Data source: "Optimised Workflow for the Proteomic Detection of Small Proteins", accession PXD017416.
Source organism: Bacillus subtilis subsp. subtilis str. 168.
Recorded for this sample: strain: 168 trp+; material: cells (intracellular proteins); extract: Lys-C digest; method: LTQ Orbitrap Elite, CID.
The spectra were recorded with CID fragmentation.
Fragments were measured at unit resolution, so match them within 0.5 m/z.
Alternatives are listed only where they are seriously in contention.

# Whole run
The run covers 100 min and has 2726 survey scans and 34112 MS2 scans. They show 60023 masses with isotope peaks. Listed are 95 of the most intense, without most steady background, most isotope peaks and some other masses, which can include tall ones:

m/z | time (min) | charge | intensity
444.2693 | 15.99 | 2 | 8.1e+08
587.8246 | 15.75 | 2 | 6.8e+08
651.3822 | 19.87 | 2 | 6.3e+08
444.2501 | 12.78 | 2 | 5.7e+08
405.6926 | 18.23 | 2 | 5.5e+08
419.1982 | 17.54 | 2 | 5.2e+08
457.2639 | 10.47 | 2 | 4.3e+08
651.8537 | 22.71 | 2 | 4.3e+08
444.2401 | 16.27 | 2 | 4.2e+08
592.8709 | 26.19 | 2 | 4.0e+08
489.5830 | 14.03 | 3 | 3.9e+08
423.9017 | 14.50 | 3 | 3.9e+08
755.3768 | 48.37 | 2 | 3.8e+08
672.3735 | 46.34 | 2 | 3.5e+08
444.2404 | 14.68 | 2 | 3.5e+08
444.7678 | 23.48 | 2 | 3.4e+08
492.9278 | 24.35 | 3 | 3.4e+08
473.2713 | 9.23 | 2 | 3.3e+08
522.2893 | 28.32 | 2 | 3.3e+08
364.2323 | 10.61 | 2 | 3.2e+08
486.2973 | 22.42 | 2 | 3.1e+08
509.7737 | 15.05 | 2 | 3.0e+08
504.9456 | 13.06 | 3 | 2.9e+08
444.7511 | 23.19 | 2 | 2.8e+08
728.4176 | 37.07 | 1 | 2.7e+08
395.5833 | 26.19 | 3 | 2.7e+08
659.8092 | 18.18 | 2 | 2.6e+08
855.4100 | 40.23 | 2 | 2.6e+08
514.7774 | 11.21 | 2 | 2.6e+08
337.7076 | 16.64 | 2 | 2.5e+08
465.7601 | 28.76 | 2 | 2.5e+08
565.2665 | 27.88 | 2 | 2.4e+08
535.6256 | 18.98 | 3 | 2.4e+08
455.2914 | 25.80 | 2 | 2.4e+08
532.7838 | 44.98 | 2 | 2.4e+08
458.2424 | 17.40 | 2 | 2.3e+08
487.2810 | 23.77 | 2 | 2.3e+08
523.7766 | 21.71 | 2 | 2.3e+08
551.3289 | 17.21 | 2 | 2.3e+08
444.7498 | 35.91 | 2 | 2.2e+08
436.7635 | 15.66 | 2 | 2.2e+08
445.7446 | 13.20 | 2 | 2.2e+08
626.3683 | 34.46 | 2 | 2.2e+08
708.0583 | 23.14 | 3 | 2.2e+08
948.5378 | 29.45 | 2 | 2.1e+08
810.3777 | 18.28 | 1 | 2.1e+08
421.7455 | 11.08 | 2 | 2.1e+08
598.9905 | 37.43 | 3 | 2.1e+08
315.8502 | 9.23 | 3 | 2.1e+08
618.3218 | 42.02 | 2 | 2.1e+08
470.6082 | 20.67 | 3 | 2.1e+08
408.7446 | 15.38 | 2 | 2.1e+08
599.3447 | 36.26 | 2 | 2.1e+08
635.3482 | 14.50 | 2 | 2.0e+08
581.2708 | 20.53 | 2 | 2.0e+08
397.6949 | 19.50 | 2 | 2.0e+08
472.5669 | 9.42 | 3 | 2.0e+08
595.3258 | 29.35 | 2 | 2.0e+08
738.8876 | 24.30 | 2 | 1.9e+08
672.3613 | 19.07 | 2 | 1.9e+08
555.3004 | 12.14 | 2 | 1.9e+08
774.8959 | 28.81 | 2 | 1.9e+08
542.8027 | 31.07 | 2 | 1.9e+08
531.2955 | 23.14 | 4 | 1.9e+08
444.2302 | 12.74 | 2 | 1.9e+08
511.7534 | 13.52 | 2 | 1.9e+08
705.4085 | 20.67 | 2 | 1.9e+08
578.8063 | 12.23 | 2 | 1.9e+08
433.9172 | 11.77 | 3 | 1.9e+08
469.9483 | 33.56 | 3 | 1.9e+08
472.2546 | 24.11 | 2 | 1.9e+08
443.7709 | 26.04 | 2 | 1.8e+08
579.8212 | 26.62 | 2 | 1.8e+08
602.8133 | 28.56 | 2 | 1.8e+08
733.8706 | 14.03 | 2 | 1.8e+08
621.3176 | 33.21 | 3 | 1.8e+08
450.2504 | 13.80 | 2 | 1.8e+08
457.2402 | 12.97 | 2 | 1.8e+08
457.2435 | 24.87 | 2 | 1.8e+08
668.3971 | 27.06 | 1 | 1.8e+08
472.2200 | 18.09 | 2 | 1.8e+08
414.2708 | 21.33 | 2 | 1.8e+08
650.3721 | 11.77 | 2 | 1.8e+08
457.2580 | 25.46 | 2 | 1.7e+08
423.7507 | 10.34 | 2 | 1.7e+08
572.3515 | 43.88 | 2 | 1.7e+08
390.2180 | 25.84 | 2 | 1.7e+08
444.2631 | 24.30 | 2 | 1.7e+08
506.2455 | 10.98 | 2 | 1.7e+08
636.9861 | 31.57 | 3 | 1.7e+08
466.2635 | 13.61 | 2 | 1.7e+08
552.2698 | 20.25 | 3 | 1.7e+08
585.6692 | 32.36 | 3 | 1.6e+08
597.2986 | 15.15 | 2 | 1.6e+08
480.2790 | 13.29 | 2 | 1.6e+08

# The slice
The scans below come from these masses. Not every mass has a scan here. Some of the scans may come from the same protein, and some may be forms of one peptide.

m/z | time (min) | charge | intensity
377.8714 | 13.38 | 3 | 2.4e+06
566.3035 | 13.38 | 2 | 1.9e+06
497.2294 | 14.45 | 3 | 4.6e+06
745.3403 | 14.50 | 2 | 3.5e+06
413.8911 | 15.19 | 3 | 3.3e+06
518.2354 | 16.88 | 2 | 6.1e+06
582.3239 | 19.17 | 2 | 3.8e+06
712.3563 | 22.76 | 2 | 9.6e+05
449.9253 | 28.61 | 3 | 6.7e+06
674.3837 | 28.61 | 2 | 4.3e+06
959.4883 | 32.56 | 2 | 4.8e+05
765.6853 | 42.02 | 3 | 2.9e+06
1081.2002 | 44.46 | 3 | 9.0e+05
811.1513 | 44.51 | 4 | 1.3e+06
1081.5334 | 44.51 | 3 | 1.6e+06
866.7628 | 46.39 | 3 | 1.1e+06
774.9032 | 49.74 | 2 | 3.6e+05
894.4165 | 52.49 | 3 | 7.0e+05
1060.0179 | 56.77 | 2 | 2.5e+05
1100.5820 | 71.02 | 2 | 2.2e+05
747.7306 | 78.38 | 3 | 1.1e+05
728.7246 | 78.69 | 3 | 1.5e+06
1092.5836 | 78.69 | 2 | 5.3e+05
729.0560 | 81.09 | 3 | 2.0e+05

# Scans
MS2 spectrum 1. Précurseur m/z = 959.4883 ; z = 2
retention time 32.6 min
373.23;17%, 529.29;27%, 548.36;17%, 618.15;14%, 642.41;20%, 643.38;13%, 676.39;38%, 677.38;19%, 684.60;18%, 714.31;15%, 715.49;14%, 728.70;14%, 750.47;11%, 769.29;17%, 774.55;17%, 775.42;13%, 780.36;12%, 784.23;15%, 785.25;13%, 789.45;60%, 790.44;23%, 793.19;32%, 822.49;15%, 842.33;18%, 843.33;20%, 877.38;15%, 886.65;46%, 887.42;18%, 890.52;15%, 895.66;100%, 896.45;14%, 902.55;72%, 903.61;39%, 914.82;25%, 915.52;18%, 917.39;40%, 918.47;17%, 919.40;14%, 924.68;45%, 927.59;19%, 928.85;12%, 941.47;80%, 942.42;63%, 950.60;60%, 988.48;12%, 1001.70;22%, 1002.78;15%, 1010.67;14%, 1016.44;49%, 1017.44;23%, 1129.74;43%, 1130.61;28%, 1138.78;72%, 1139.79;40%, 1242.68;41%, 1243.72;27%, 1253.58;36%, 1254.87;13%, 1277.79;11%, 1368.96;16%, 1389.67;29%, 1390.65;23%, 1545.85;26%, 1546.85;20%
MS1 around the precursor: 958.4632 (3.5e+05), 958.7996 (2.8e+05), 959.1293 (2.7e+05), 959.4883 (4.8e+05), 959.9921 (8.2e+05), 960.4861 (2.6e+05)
Peaks accounted for: 373.23 [y3 +PEK] | 529.29 [y4 +R] | 676.39 [y5 +F] | 789.45 [y6 +L] | 902.55 [y7 +L] | 1001.70 [y8 +V] | 1138.78 [y9 +H] | 1253.58 [y10 +D] | 793.19 [y13++ +SED] | 780.36 [b7] | 917.39 [b8 +H] | 1016.44 [b9 +V] | 1242.68 [b11 +LL] | 1389.67 [b12 +F] | 1545.85 [b13 +R] | 886.65 [b15++ +PE] | 988.48 [a9] | 950.60 [precursor-H2O++] | 677.38 [y5 13C] | 790.44 [y6 13C] | 903.61 [y7 13C] | 918.47 [b8 13C] | 1002.78 [y8 13C] | 1017.44 [b9 13C] | 1139.79 [y9 13C] | 1243.72 [b11 13C] | 1390.65 [b12 13C] | 1546.85 [b13 13C]
Best candidate: AYVSEDDHVLLFRPEK, 99%

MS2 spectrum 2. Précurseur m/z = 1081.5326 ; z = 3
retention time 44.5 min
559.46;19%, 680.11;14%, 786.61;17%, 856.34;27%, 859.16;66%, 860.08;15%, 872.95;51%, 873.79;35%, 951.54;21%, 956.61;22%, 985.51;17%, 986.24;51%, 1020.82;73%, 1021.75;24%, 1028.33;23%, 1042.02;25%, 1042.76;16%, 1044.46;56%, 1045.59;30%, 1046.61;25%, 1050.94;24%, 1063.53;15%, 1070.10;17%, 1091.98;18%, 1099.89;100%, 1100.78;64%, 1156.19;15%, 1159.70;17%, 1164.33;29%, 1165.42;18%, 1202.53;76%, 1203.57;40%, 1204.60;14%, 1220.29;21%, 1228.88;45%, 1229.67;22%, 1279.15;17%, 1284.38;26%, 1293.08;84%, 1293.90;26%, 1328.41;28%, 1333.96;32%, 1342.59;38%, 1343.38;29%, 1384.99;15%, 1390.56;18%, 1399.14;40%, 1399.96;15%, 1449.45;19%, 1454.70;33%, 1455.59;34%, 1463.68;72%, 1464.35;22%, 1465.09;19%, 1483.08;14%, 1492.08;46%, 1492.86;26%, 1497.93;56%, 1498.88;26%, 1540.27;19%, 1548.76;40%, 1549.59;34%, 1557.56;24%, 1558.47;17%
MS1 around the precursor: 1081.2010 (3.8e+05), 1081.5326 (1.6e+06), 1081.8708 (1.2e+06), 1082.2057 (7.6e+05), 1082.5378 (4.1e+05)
Peaks accounted for: 559.46 [y5] | 1044.46 [y9] | 1159.70 [y10 +D] | 1020.82 [y17++] | 1202.53 [b10] | 680.11 [b11++ +R] | 872.95 [b14++ +LC(+57.02)I] | 986.24 [b16++ +PQ(+0.98)] | 1042.76 [b17++ +I] | 1099.89 [b18++ +D] | 1228.88 [b20++ +EE] | 1293.08 [b21++ +Q] | 1342.59 [b22++ +V] | 1399.14 [b23++ +L] | 1463.68 [b24++ +E] | 1492.08 [b25++ +G] | 1548.76 [b26++ +L] | 1220.29 [b20-H2O++] | 786.61 [y7 or y20+++] | 1454.70 [b24-H2O++ or b12-NH3] | 1045.59 [y9 13C] | 1203.57 [b10 13C]
Best candidate: NMERLNQSNDRLC(+57.02)IPQ(+0.98)IDEEQVLEGLK, 45% / NMERLNQ(+0.98)SNDRLC(+57.02)IPQIDEEQVLEGLK, 15% / NMERLN(+0.98)QSNDRLC(+57.02)IPQIDEEQVLEGLK, 10% / NMERLNQSN(+0.98)DRLC(+57.02)IPQIDEEQVLEGLK, 10% / something unlisted, 20%

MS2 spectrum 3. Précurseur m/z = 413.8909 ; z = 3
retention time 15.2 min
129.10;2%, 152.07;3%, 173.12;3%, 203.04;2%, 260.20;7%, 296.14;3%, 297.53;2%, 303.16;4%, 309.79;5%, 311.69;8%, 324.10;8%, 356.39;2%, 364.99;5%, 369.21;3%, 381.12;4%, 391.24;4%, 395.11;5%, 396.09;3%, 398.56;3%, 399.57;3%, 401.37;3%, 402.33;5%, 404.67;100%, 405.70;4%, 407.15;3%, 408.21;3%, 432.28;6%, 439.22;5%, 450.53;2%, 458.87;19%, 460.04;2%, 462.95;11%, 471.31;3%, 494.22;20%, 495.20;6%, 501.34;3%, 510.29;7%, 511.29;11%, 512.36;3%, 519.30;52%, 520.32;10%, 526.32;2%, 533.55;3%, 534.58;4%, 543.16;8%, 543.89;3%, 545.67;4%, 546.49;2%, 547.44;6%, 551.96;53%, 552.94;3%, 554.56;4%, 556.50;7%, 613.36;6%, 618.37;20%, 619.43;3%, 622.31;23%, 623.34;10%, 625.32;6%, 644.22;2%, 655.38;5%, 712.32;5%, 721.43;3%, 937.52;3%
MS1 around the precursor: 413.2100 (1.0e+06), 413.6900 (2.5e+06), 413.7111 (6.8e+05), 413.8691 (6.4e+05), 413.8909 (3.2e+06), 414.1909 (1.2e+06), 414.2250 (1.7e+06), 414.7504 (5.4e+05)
Peaks accounted for: 432.28 [y3 +ERK] | 519.30 [y4 +S] | 618.37 [y5 +V] | 309.79 [y5++] | 458.87 [y8++ +GLQ] | 551.96 [y9++ +W] | 324.10 [b2 +HW] | 381.12 [b3 +G] | 494.22 [b4 +L] | 622.31 [b5 +Q] | 311.69 [b5++] | 721.43 [b6 +V] | 404.67 [b7++ +S] | 937.52 [b8 +E] | 129.10 [y1-H2O] | 296.14 [a2] | 495.20 [b4 13C] | 520.32 [y4 13C] | 619.43 [y5 13C] | 623.34 [b5 13C]
Best candidate: HWGLQVSERK, 99%

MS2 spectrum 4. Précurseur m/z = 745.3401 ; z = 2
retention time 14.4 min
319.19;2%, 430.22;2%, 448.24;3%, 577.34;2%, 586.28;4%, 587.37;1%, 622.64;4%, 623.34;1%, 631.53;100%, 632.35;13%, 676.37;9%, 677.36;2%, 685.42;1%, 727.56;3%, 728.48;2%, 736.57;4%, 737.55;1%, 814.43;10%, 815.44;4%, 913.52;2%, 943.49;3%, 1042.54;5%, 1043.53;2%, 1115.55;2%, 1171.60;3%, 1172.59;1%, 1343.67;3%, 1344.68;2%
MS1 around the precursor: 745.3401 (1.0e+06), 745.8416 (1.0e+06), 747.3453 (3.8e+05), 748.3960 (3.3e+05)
Peaks accounted for: 319.19 [y3 +GDK] | 448.24 [y4 +E] | 577.34 [y5 +E] | 676.37 [y6 +V] | 631.53 [y11++] | 814.43 [b7] | 913.52 [b8 +V] | 1042.54 [b9 +E] | 1171.60 [b10 +E] | 586.28 [b10++] | 1343.67 [b12 +GD] | 430.22 [y4-H2O] | 736.57 [precursor-H2O++] | 677.36 [y6 13C] | 815.44 [b7 13C] | 1043.53 [b9 13C] | 1344.68 [b12 13C]
Best candidate: IDARENDVEEGDK, 99%

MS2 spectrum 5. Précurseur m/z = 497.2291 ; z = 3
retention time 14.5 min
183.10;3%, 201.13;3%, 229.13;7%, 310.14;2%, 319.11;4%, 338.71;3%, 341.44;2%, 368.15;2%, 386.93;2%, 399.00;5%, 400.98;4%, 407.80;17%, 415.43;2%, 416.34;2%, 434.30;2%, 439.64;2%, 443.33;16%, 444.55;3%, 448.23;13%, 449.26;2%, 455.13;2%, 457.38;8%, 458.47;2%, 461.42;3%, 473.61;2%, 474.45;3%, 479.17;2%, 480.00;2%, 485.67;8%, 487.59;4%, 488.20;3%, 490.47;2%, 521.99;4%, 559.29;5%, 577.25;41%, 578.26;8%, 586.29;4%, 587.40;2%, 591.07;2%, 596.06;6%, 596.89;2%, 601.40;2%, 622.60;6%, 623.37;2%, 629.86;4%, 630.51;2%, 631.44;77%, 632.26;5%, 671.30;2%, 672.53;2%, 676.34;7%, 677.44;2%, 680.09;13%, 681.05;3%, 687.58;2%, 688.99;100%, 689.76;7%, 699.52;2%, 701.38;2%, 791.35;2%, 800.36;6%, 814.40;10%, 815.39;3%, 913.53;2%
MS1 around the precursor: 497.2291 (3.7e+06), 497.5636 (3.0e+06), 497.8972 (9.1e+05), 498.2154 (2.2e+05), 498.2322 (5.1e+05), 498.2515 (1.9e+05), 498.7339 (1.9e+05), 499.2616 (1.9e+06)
The same neutral mass as scan 4, in a different charge state and at about the same time. Shared peaks include that scan's b7, b8, b10++, y3, y4, y5, y6 and y11++.
Peaks accounted for: 319.11 [y3 +GDK] | 448.23 [y4 +E] | 577.25 [y5 +E] | 676.34 [y6 +V] | 338.71 [y6++] | 791.35 [y7 +D] | 631.44 [y11++] | 688.99 [y12++ +D] | 229.13 [b2 +ID] | 814.40 [b7] | 407.80 [b7++] | 913.53 [b8 +V] | 457.38 [b8++] | 586.29 [b10++ +EE] | 559.29 [y5-H2O] | 680.09 [y12-H2O++] | 201.13 [a2] | 449.26 [y4 13C] | 578.26 [y5 13C] | 677.44 [y6 13C] | 815.39 [b7 13C]
Best candidate: IDARENDVEEGDK, 99%

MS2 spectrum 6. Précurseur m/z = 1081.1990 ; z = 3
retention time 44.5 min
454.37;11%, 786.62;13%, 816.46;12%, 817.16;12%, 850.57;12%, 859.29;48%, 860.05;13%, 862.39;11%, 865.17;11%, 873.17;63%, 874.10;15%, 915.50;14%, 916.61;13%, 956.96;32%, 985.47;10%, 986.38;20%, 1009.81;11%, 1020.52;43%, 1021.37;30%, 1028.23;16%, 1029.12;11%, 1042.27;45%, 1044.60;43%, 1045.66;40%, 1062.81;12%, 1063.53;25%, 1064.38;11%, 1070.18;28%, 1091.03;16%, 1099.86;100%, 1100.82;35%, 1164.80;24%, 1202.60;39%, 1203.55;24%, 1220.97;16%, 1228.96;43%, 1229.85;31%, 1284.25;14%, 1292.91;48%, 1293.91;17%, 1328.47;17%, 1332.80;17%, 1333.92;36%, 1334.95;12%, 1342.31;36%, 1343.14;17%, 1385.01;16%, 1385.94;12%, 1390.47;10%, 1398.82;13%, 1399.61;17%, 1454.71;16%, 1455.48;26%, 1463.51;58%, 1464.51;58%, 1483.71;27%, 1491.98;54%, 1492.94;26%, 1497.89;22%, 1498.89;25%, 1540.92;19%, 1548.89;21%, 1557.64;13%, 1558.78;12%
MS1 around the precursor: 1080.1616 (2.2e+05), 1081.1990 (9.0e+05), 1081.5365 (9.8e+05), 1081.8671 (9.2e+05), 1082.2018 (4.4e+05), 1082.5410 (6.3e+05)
Peaks accounted for: 786.62 [y7] | 915.50 [y8 +E] | 1044.60 [y9 +E] | 1497.89 [y13] | 1020.52 [y17++] | 1498.89 [y25++] | 1202.60 [b10] | 816.46 [b13++ +RLC(+57.02)] | 873.17 [b14++ +I] | 985.47 [b16++ +PQ] | 1042.27 [b17++ +I] | 1099.86 [b18++ +D] | 1228.96 [b20++ +EE] | 1292.91 [b21++ +Q] | 862.39 [b21+++] | 1342.31 [b22++ +V] | 1398.82 [b23++ +L] | 1463.51 [b24++ +E] | 1491.98 [b25++ +G] | 1203.55 [b10 13C]
Best candidate: NMERLNQSNDRLC(+57.02)IPQIDEEQVLEGLK, 99%

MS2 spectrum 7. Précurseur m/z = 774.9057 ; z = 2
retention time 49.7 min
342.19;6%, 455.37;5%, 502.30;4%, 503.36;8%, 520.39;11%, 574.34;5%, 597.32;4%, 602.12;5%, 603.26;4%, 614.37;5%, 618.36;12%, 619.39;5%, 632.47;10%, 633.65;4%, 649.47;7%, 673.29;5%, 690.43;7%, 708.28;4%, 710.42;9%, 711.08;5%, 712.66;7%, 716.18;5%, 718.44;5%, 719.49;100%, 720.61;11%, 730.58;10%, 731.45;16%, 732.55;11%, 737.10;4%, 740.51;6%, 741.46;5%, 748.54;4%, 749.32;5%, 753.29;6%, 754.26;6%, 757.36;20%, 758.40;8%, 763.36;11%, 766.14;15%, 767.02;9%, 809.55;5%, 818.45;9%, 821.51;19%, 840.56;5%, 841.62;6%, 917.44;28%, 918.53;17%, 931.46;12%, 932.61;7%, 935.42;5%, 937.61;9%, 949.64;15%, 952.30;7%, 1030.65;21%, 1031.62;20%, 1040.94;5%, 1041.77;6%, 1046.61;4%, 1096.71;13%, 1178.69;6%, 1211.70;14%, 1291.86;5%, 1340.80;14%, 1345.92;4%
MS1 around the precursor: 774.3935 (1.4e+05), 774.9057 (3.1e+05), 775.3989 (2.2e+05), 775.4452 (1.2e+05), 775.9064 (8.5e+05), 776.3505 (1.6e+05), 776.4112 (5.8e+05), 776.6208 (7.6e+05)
Peaks accounted for: 503.36 [y4] | 618.36 [y5 +D] | 731.45 [y6 +L] | 917.44 [y7 +W] | 1030.65 [y8 +L] | 632.47 [b6] | 818.45 [b7 +W] | 931.46 [b8 +L] | 1046.61 [b9 +D] | 502.30 [b5-NH3] | 614.37 [b6-H2O] | 766.14 [precursor-H2O++] | 619.39 [y5 13C] | 633.65 [b6 13C] | 918.53 [y7 13C] | 932.61 [b8 13C]
Best candidate: GFSQVLWLDGIE(+57.02)K, 65% / GFSQVLWLDGIEK(+57.02), 5% / something unlisted, 30%

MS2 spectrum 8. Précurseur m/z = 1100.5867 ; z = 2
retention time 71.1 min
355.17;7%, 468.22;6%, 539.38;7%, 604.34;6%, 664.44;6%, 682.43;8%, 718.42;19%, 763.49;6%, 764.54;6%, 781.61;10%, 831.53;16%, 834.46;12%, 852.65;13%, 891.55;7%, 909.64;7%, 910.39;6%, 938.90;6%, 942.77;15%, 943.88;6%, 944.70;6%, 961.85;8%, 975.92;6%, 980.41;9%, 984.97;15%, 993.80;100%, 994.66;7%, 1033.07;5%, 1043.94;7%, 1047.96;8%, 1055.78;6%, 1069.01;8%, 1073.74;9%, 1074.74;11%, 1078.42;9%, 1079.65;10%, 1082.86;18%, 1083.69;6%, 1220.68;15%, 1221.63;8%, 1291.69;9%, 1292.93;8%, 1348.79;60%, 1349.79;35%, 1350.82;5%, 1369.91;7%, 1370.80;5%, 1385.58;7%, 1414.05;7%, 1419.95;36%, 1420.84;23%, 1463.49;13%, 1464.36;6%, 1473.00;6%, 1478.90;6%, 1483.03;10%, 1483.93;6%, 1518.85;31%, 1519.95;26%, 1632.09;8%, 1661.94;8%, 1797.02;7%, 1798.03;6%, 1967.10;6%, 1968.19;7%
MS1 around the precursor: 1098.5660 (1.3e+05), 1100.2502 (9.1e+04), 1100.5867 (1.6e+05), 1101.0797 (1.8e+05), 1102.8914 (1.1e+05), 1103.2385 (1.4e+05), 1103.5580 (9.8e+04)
Peaks accounted for: 604.34 [y6] | 718.42 [y7 +N] | 831.53 [y8 +L] | 1073.74 [y10 +EL] | 1220.68 [y11 +M(+15.99)] | 1291.69 [y12 +A] | 1348.79 [y13 +G] | 1419.95 [y14 +A] | 1518.85 [y15 +V] | 1632.09 [y16 +I] | 993.80 [y19++ +PEQ] | 682.43 [b6] | 781.61 [b7 +V] | 852.65 [b8 +A] | 909.64 [b9 +G] | 980.41 [b10 +A] | 1369.91 [b13 +M(+15.99)EL] | 1483.03 [b14 +L] | 1797.02 [b17 +NEA] | 1967.10 [b19 +GI] | 1055.78 [y10-H2O] | 664.44 [b6-H2O] | 763.49 [b7-H2O] | 834.46 [b8-H2O] | 891.55 [b9-H2O] | 1221.63 [y11 13C] | 1349.79 [y13 13C] | 1370.80 [b13 13C] | 1420.84 [y14 13C] | 1483.93 [b14 13C] | 1519.95 [y15 13C] | 1798.03 [b17 13C]
Best candidate: LTPEQIVAGAM(+15.99)ELLNEAGISK, 90%

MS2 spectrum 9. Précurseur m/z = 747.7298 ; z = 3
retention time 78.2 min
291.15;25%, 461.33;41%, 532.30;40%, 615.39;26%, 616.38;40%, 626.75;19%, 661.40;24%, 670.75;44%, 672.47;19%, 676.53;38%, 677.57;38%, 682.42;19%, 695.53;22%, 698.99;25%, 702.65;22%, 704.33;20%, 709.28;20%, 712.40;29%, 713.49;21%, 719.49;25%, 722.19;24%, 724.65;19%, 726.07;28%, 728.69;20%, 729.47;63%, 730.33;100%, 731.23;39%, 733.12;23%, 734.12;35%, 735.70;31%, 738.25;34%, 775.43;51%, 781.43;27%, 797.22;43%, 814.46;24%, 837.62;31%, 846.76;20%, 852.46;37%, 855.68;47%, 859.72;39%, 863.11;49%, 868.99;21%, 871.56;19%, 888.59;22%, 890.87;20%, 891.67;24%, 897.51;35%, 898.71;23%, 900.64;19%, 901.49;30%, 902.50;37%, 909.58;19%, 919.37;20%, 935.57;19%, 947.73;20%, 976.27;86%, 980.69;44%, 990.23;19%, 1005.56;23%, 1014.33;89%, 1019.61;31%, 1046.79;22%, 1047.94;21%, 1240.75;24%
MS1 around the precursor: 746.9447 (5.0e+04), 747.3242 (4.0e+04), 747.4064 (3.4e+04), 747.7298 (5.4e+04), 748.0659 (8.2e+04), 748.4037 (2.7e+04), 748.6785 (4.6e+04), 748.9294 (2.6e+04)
Peaks accounted for: -
Best candidate: no peptide assigned

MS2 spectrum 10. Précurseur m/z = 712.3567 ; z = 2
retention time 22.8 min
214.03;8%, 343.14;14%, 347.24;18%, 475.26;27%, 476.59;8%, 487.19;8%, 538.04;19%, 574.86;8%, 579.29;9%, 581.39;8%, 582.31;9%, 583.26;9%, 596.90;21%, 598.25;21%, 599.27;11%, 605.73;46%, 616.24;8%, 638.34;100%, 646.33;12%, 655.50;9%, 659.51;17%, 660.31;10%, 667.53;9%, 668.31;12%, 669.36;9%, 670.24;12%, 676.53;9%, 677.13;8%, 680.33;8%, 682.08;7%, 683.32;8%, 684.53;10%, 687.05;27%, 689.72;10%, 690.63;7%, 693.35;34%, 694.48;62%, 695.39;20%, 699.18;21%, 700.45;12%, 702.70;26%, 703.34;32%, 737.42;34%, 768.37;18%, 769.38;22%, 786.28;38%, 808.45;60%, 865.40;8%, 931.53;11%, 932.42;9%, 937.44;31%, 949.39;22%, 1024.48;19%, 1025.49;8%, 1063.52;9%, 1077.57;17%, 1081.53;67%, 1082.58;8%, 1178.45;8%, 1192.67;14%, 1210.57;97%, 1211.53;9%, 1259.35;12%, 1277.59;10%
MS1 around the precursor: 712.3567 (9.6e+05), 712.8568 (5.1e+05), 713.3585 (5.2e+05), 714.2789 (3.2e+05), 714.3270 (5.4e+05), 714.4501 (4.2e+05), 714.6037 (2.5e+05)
Peaks accounted for: 347.24 [y3 +TVK] | 475.26 [y4 +Q] | 638.34 [y5 +Y] | 737.42 [y6 +V] | 808.45 [y7 +A] | 937.44 [y8 +E] | 1024.48 [y9 +S] | 1081.53 [y10 +G] | 1210.57 [y11 +E] | 605.73 [y11++] | 655.50 [y12++ +V] | 214.03 [b2 +NV] | 343.14 [b3 +E] | 487.19 [b5 +GS] | 616.24 [b6 +E] | 786.28 [b8 +AV] | 949.39 [b9 +Y] | 1077.57 [b10 +Q] | 1178.45 [b11 +T] | 1277.59 [b12 +V] | 1063.52 [y10-H2O] | 596.90 [y11-H2O++] | 598.25 [b6-H2O] | 670.24 [b7-NH3] | 768.37 [b8-H2O] | 769.38 [b8-NH3] | 703.34 [precursor-H2O++] | 599.27 [b6-H2O 13C] | 1025.49 [y9 13C] | 1082.58 [y10 13C] | 1211.53 [y11 13C]
Best candidate: NVEGSEAVYQTVK, 99%

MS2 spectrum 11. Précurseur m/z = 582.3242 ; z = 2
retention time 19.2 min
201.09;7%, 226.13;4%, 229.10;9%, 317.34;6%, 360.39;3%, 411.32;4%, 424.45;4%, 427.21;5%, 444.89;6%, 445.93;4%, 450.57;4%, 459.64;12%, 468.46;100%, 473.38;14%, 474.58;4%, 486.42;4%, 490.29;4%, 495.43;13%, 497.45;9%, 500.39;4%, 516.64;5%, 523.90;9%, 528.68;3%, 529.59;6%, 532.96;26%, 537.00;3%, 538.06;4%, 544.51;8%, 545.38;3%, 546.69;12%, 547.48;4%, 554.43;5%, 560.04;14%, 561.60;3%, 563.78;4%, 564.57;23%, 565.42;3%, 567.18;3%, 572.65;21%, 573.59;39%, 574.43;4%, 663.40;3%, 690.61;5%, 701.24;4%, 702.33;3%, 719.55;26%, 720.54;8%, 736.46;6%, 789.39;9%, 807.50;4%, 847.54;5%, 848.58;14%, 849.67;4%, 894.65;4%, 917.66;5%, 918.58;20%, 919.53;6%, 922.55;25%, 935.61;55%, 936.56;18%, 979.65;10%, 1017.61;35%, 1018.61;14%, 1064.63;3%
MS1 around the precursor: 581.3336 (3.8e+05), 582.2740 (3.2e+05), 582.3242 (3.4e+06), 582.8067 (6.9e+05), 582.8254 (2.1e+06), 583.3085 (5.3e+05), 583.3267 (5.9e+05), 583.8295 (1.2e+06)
Peaks accounted for: 317.34 [y3 +AVK] | 473.38 [y4 +R] | 719.55 [y6 +FV] | 360.39 [y6++] | 848.58 [y7 +E] | 935.61 [y8 +S] | 468.46 [y8++] | 1064.63 [y9 +E] | 532.96 [y9++] | 229.10 [b2 +VE] | 847.54 [b7] | 918.58 [b8 +A] | 1017.61 [b9 +V] | 554.43 [y5-H2O] | 917.66 [y8-H2O] | 523.90 [y9-H2O++] | 427.21 [b4-H2O] | 663.40 [a6] | 573.59 [precursor-H2O++] | 474.58 [y4 13C] | 720.54 [y6 13C] | 849.67 [y7 13C] | 919.53 [b8 13C] | 936.56 [y8 13C] | 1018.61 [b9 13C]
Best candidate: VESEFVRAVK, 99%

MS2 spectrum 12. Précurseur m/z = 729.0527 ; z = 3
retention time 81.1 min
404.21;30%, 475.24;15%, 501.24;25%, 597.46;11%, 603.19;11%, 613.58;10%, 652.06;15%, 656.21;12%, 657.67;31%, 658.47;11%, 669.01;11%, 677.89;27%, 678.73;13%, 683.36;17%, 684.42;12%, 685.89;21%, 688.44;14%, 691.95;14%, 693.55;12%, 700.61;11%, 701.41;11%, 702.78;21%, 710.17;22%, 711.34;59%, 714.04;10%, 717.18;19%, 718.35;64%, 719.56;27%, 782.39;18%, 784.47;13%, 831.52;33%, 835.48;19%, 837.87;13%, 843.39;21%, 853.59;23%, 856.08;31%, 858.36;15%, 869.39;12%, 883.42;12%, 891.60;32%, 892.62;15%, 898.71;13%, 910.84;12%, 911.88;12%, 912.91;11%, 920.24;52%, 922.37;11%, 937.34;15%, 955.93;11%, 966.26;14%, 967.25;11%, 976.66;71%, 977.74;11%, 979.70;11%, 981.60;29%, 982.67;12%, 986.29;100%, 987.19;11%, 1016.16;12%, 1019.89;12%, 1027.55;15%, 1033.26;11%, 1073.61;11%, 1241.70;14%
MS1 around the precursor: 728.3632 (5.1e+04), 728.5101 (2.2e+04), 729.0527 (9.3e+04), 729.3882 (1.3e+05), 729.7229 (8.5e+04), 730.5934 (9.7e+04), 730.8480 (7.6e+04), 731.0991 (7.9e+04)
Against scan 8, this peptide measures about 15.02 Da lighter. Recurring here: that scan's y7, y8 and y10. Moved by the same mass, divided by the ion's charge: scan 8's y19++ to 986.29.
Peaks accounted for: 404.21 [y4] | 475.24 [y5 +A] | 718.35 [y7 +NE] | 831.52 [y8 +L] | 1073.61 [y10 +EL] | 986.29 [y19++] | 683.36 [b6] | 782.39 [b7 +V] | 981.60 [b10 +AGA] | 1241.70 [b12 +ME] | 677.89 [b13++ +L] | 856.08 [b16++ +LNE] | 891.60 [b17++ +A] | 920.24 [b18++ +G] | 976.66 [b19++ +I] | 835.48 [b8-H2O] | 669.01 [b13-H2O++] | 982.67 [b10 13C]
Best candidate: LTPEQ(+0.98)IVAGAMELLNEAGISK, 95%

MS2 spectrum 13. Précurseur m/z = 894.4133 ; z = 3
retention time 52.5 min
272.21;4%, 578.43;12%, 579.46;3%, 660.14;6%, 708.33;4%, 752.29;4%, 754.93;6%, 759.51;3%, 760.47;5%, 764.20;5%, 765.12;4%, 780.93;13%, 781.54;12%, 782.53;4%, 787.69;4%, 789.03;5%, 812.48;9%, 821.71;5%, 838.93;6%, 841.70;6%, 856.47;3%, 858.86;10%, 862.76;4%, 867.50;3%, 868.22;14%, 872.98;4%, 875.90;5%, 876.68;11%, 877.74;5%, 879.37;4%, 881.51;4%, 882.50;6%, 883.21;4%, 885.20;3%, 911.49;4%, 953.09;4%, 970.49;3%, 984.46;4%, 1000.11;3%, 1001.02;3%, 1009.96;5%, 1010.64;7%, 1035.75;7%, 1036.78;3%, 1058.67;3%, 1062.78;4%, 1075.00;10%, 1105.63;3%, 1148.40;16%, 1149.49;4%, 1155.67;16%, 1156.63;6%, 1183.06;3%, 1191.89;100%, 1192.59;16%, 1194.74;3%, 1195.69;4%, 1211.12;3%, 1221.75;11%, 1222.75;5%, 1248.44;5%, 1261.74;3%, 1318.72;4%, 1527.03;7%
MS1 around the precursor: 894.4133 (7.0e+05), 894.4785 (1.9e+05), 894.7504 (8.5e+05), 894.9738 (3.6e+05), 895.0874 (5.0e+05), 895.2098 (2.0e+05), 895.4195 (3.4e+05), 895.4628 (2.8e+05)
Peaks accounted for: 911.49 [y7] | 1058.67 [y8 +F] | 1155.67 [y9 +P] | 578.43 [y9++] | 1318.72 [y10 +Y] | 660.14 [y10++] | 838.93 [y13++ +RSD] | 953.09 [y15++ +DI] | 1009.96 [y16++ +N] | 1148.40 [y18++ +FE] | 1191.89 [y19++ +S] | 812.48 [b13++] | 759.51 [b6-H2O] | 272.21 [a2] | 1156.63 [y9 13C]
Best candidate: WLSFENDIRSDYPFEYTEIEK, 99%

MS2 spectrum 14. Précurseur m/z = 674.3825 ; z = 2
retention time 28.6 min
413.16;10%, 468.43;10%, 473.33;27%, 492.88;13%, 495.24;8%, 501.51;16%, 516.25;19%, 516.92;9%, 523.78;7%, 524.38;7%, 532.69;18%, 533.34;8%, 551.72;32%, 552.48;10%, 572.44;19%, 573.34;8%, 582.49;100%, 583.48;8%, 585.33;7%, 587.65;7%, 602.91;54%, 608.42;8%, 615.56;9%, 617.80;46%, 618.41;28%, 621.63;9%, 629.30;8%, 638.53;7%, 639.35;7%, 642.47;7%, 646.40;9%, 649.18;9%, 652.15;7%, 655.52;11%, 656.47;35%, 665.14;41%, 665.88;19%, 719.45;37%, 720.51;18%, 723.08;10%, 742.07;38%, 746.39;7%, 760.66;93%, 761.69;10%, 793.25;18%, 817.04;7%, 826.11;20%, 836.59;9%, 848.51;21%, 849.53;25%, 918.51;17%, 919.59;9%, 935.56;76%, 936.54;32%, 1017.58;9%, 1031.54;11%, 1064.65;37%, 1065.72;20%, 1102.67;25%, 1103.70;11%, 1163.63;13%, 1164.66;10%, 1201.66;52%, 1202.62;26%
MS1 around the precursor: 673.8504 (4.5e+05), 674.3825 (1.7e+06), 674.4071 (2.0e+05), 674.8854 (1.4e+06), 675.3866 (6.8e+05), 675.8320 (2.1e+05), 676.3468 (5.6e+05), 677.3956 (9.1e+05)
Against scan 11, the neutral mass is about 184.12 Da heavier. Recurring here: that scan's y4, y6, y7, y8, y8++ and y9. Moved by the same mass: that scan's b2 to 413.16 (b4 here), b7 to 1031.54 (b9 here), b8 to 1102.67 (b10 here), b9 to 1201.66 (b11 here).
Peaks accounted for: 473.33 [y4] | 572.44 [y5 +V] | 719.45 [y6 +F] | 848.51 [y7 +E] | 935.56 [y8 +S] | 468.43 [y8++] | 1064.65 [y9 +E] | 1163.63 [y10 +V] | 582.49 [y10++] | 617.80 [y11++ +A] | 413.16 [b4] | 629.30 [b6 +SE] | 1031.54 [b9 +FVR] | 1102.67 [b10 +A] | 551.72 [b10++] | 1201.66 [b11 +V] | 918.51 [y8-NH3] | 523.78 [y9-H2O++] | 665.14 [precursor-H2O++] | 720.51 [y6 13C] | 919.59 [y8-NH3 13C] | 936.54 [y8 13C] | 1065.72 [y9 13C] | 1103.70 [b10 13C] | 1164.66 [y10 13C] | 1202.62 [b11 13C]
Best candidate: IAVESEFVRAVK, 99%

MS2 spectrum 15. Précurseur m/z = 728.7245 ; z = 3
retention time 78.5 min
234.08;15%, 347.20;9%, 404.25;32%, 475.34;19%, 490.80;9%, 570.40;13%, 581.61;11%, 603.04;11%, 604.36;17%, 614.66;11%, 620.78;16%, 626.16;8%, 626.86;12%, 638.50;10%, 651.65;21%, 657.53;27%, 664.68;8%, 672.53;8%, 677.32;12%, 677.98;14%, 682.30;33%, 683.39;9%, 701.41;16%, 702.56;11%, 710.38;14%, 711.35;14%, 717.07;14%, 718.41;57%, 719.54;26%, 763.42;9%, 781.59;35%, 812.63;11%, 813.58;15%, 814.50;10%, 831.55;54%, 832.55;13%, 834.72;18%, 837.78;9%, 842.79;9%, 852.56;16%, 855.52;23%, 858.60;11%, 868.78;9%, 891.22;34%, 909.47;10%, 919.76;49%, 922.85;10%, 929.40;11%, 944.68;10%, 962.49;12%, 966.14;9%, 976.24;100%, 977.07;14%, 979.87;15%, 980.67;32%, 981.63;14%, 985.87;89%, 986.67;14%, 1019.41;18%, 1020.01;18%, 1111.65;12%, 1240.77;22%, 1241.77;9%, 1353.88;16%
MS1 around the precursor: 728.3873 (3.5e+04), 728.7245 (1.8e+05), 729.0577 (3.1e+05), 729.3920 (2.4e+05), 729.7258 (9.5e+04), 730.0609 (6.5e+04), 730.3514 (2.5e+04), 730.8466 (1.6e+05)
Compared with scan 12, the neutral mass is about 0.98 Da lighter. Recurring here: that scan's b17++, b18++, b19++, y4, y5, y7, y8 and y19++.
Peaks accounted for: 234.08 [y2 +SK] | 347.20 [y3 +I] | 404.25 [y4 +G] | 475.34 [y5 +A] | 604.36 [y6 +E] | 718.41 [y7 +N] | 831.55 [y8 +L] | 944.68 [y9 +L] | 603.04 [y11++ +ME] | 638.50 [y12++ +A] | 985.87 [y19++] | 682.30 [b6] | 781.59 [b7 +V] | 852.56 [b8 +A] | 909.47 [b9 +G] | 980.67 [b10 +A] | 490.80 [b10++] | 1111.65 [b11 +M] | 1240.77 [b12 +E] | 620.78 [b12++] | 1353.88 [b13 +L] | 677.32 [b13++] | 855.52 [b16++ +LNE] | 891.22 [b17++ +A] | 919.76 [b18++ +G] | 976.24 [b19++ +I] | 1020.01 [b20++ +S] | 701.41 [y7-NH3] | 813.58 [y8-H2O] | 763.42 [b7-H2O] | 683.39 [b6 13C] | 719.54 [y7 13C] | 814.50 [y8-H2O 13C] | 832.55 [y8 13C] | 981.63 [b10 13C] | 1241.77 [b12 13C]
Best candidate: LTPEQIVAGAMELLNEAGISK, 99%

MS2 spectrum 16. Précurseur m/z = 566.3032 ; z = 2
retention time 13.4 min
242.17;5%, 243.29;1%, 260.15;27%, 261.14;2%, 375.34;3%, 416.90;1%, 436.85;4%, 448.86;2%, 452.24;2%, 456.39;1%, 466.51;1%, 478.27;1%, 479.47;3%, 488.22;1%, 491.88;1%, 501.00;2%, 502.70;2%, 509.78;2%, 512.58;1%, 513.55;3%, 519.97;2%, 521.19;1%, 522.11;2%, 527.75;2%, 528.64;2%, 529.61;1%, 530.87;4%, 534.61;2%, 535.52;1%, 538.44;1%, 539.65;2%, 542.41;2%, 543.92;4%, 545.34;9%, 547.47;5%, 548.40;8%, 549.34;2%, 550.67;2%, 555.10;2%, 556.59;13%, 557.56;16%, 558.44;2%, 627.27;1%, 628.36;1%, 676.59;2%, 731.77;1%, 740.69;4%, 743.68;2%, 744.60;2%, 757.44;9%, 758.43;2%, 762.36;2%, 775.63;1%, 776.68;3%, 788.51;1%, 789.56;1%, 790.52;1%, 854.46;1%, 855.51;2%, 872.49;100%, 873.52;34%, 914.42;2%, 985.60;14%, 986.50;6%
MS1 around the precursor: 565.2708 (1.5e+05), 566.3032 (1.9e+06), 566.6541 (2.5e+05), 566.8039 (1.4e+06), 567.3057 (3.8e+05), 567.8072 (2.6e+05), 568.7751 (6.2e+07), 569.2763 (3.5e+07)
Peaks accounted for: 260.15 [y2 +IK] | 375.34 [y3 +D] | 509.78 [y9++] | 757.44 [b7] | 872.49 [b8 +D] | 985.60 [b9 +I] | 242.17 [y2-H2O] | 557.56 [precursor-H2O++] | 758.43 [b7 13C] | 873.52 [b8 13C] | 986.50 [b9 13C]
Best candidate: IGERTAEDIK, 99%

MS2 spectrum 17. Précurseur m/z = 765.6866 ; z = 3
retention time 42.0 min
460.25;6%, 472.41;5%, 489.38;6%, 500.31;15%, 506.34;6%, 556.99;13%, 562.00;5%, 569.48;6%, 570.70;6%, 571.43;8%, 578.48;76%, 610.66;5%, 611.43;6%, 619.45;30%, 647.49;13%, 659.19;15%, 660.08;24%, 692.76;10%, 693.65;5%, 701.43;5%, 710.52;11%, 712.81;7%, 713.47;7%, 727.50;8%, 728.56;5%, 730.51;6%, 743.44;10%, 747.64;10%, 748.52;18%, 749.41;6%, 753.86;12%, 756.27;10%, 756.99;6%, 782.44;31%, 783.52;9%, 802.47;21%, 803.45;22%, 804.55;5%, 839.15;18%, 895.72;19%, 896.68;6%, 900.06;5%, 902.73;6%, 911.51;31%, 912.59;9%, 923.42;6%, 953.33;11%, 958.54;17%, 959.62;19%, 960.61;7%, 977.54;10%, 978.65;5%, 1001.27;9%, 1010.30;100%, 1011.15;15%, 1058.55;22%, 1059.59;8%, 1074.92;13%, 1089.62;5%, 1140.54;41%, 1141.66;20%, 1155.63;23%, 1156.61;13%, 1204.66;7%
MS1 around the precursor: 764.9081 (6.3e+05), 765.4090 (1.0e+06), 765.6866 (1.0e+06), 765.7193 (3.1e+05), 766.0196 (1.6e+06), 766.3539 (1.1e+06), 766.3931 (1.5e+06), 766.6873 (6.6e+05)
Compared with scan 13, this peptide measures about 386.18 Da lighter. The peaks in common include that scan's y7, y8, y9, y9++, y10++, y15++ and y16++.
Peaks accounted for: 782.44 [y6] | 911.51 [y7 +E] | 1058.55 [y8 +F] | 1155.63 [y9 +P] | 578.48 [y9++] | 660.08 [y10++ +Y] | 895.72 [y14++] | 953.33 [y15++ +D] | 1010.30 [y16++ +N] | 506.34 [b4] | 977.54 [b8] | 1140.54 [b9 +Y] | 692.76 [b11++ +PF] | 500.31 [y4-H2O] | 748.52 [b12-H2O++] | 619.45 [y5 or b10++] | 839.15 [y13++ or b13++] | 1074.92 [b17++ or y17++] | 783.52 [y6 13C] | 912.59 [y7 13C] | 978.65 [b8 13C] | 1059.59 [y8 13C] | 1141.66 [b9 13C] | 1156.61 [y9 13C]
Best candidate: FENDIRSDYPFEYTEIEK, 99%

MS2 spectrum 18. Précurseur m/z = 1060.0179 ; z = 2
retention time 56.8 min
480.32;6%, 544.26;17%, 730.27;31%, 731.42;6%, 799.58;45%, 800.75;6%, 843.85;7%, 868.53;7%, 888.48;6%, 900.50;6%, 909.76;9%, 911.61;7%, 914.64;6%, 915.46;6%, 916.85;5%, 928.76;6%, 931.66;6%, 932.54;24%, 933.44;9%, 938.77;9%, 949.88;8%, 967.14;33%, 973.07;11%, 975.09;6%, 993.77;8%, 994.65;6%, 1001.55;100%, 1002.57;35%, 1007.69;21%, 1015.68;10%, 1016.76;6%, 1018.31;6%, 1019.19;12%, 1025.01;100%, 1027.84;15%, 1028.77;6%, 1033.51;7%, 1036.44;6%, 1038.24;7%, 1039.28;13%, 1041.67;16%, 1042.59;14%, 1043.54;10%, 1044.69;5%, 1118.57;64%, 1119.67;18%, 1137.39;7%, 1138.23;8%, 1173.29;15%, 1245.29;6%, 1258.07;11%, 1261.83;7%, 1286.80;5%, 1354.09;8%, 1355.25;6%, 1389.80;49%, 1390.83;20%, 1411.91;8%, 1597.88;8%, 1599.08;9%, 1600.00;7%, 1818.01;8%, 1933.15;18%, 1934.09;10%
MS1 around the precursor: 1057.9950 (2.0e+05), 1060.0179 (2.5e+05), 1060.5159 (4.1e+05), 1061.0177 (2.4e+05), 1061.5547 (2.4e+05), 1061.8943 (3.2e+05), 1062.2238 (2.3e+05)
Peaks accounted for: 730.27 [y7] | 1118.57 [y10 +PYQ] | 1597.88 [y14] | 799.58 [y14++] | 938.77 [y16++ +YD] | 888.48 [b7] | 1001.55 [b8 +I] | 1261.83 [b10 +PY] | 1389.80 [b11 +Q] | 1818.01 [b15] | 909.76 [b15++] | 1933.15 [b16 +D] | 967.14 [b16++] | 1015.68 [b17++ +P] | 731.42 [y7 13C] | 1002.57 [b8 13C] | 1119.67 [y10 13C] | 1390.83 [b11 13C] | 1934.09 [b16 13C]
Best candidate: GWYDPRIIPYQPLSMDPA, 99%

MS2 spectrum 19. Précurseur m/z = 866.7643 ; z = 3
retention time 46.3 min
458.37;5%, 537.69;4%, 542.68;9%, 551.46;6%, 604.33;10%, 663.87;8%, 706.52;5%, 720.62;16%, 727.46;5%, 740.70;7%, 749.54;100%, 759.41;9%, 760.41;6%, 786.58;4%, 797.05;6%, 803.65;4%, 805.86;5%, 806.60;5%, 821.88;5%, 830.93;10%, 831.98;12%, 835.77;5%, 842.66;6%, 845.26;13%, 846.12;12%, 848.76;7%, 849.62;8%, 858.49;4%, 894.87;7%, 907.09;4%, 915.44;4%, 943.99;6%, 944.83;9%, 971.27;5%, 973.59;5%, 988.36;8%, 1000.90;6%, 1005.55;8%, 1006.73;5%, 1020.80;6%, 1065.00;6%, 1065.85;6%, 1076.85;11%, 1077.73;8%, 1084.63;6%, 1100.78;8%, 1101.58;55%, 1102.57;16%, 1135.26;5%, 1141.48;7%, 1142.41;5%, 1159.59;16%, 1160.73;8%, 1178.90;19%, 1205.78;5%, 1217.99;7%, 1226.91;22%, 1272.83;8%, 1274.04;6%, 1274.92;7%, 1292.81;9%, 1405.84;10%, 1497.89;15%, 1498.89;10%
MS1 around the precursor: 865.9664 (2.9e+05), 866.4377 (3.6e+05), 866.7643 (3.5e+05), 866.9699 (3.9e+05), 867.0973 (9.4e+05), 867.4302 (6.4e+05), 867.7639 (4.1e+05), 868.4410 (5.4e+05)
Relative to scan 6, the neutral mass is about 643.30 Da lighter. The peaks in common include that scan's y7, y8 and y13. Moved by the same mass, divided by the ion's charge: that scan's b14++ to 551.46 (b9++ here), b16++ to 663.87 (b11++ here), b17++ to 720.62 (b12++ here), b20++ to 907.09 (b15++ here), b23++ to 1076.85 (b18++ here).
Peaks accounted for: 786.58 [y7] | 915.44 [y8 +E] | 458.37 [y8++] | 1159.59 [y10 +DE] | 1272.83 [y11 +I] | 1497.89 [y13 +PQ] | 749.54 [y13++] | 1135.26 [y19++] | 1178.90 [y20++ +S] | 988.36 [b8] | 1101.58 [b9 +I] | 551.46 [b9++] | 663.87 [b11++ +PQ] | 720.62 [b12++ +I] | 842.66 [b14++ +DE] | 907.09 [b15++ +E] | 1076.85 [b18++ +QVL] | 1226.91 [b21++ +EGL] | 1084.63 [b9-NH3] | 1102.57 [b9 13C] | 1160.73 [y10 13C] | 1498.89 [y13 13C]
Best candidate: NQSNDRLC(+57.02)IPQIDEEQVLEGLK, 99%

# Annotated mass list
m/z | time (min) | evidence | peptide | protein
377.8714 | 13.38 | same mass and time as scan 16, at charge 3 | IGERTAEDIK | mbl
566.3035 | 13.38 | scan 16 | IGERTAEDIK | mbl
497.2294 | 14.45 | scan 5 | IDARENDVEEGDK | efeM
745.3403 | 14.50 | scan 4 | IDARENDVEEGDK | efeM
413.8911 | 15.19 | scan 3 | HWGLQVSERK | ilvK
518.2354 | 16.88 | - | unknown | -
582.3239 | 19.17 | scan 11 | VESEFVRAVK | ilvK
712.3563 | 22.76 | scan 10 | NVEGSEAVYQTVK | efeM
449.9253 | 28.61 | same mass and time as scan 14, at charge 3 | IAVESEFVRAVK | ilvK
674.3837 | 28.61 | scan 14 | IAVESEFVRAVK | ilvK
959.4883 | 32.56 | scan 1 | AYVSEDDHVLLFRPEK | ilvK
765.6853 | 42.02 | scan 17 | FENDIRSDYPFEYTEIEK | efeM
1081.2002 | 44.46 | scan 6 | NMERLNQSNDRLC(+57.02)IPQIDEEQVLEGLK | ilvK
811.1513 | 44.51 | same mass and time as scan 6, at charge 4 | NMERLNQSNDRLC(+57.02)IPQIDEEQVLEGLK | ilvK
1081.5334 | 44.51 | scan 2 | NMERLNQSNDRLC(+57.02)IPQ(+0.98)IDEEQVLEGLK (only a guess) | ilvK, if the peptide is right
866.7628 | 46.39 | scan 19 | NQSNDRLC(+57.02)IPQIDEEQVLEGLK | ilvK
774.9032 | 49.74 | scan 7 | GFSQVLWLDGIE(+57.02)K (uncertain) | ilvK, if the peptide is right
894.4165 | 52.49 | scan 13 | WLSFENDIRSDYPFEYTEIEK | efeM
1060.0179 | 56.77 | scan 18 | GWYDPRIIPYQPLSMDPA | ilvK
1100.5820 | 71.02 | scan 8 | LTPEQIVAGAM(+15.99)ELLNEAGISK | efeM
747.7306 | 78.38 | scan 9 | unknown | -
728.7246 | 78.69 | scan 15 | LTPEQIVAGAMELLNEAGISK | efeM
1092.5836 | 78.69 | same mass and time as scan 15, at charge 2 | LTPEQIVAGAMELLNEAGISK | efeM
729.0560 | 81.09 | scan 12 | LTPEQ(+0.98)IVAGAMELLNEAGISK | efeM

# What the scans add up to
- Scans 1, 3, 6, 11, 14, 18 and 19: 7 peptides of Branched-chain-amino-acid aminotransferase 2 (ilvK, P39576). These scans cover residues 43-60, 76-118, 179-190 and 271-280 of its 363 residues. Scans 2 and 7 may belong here too.
- Scans 4, 5, 8, 10, 12, 13, 15 and 17: 5 peptides of Iron uptake system component EfeM (efeM, P39596). These scans cover residues 80-100, 212-224, 267-287 and 306-318 of its 385 residues.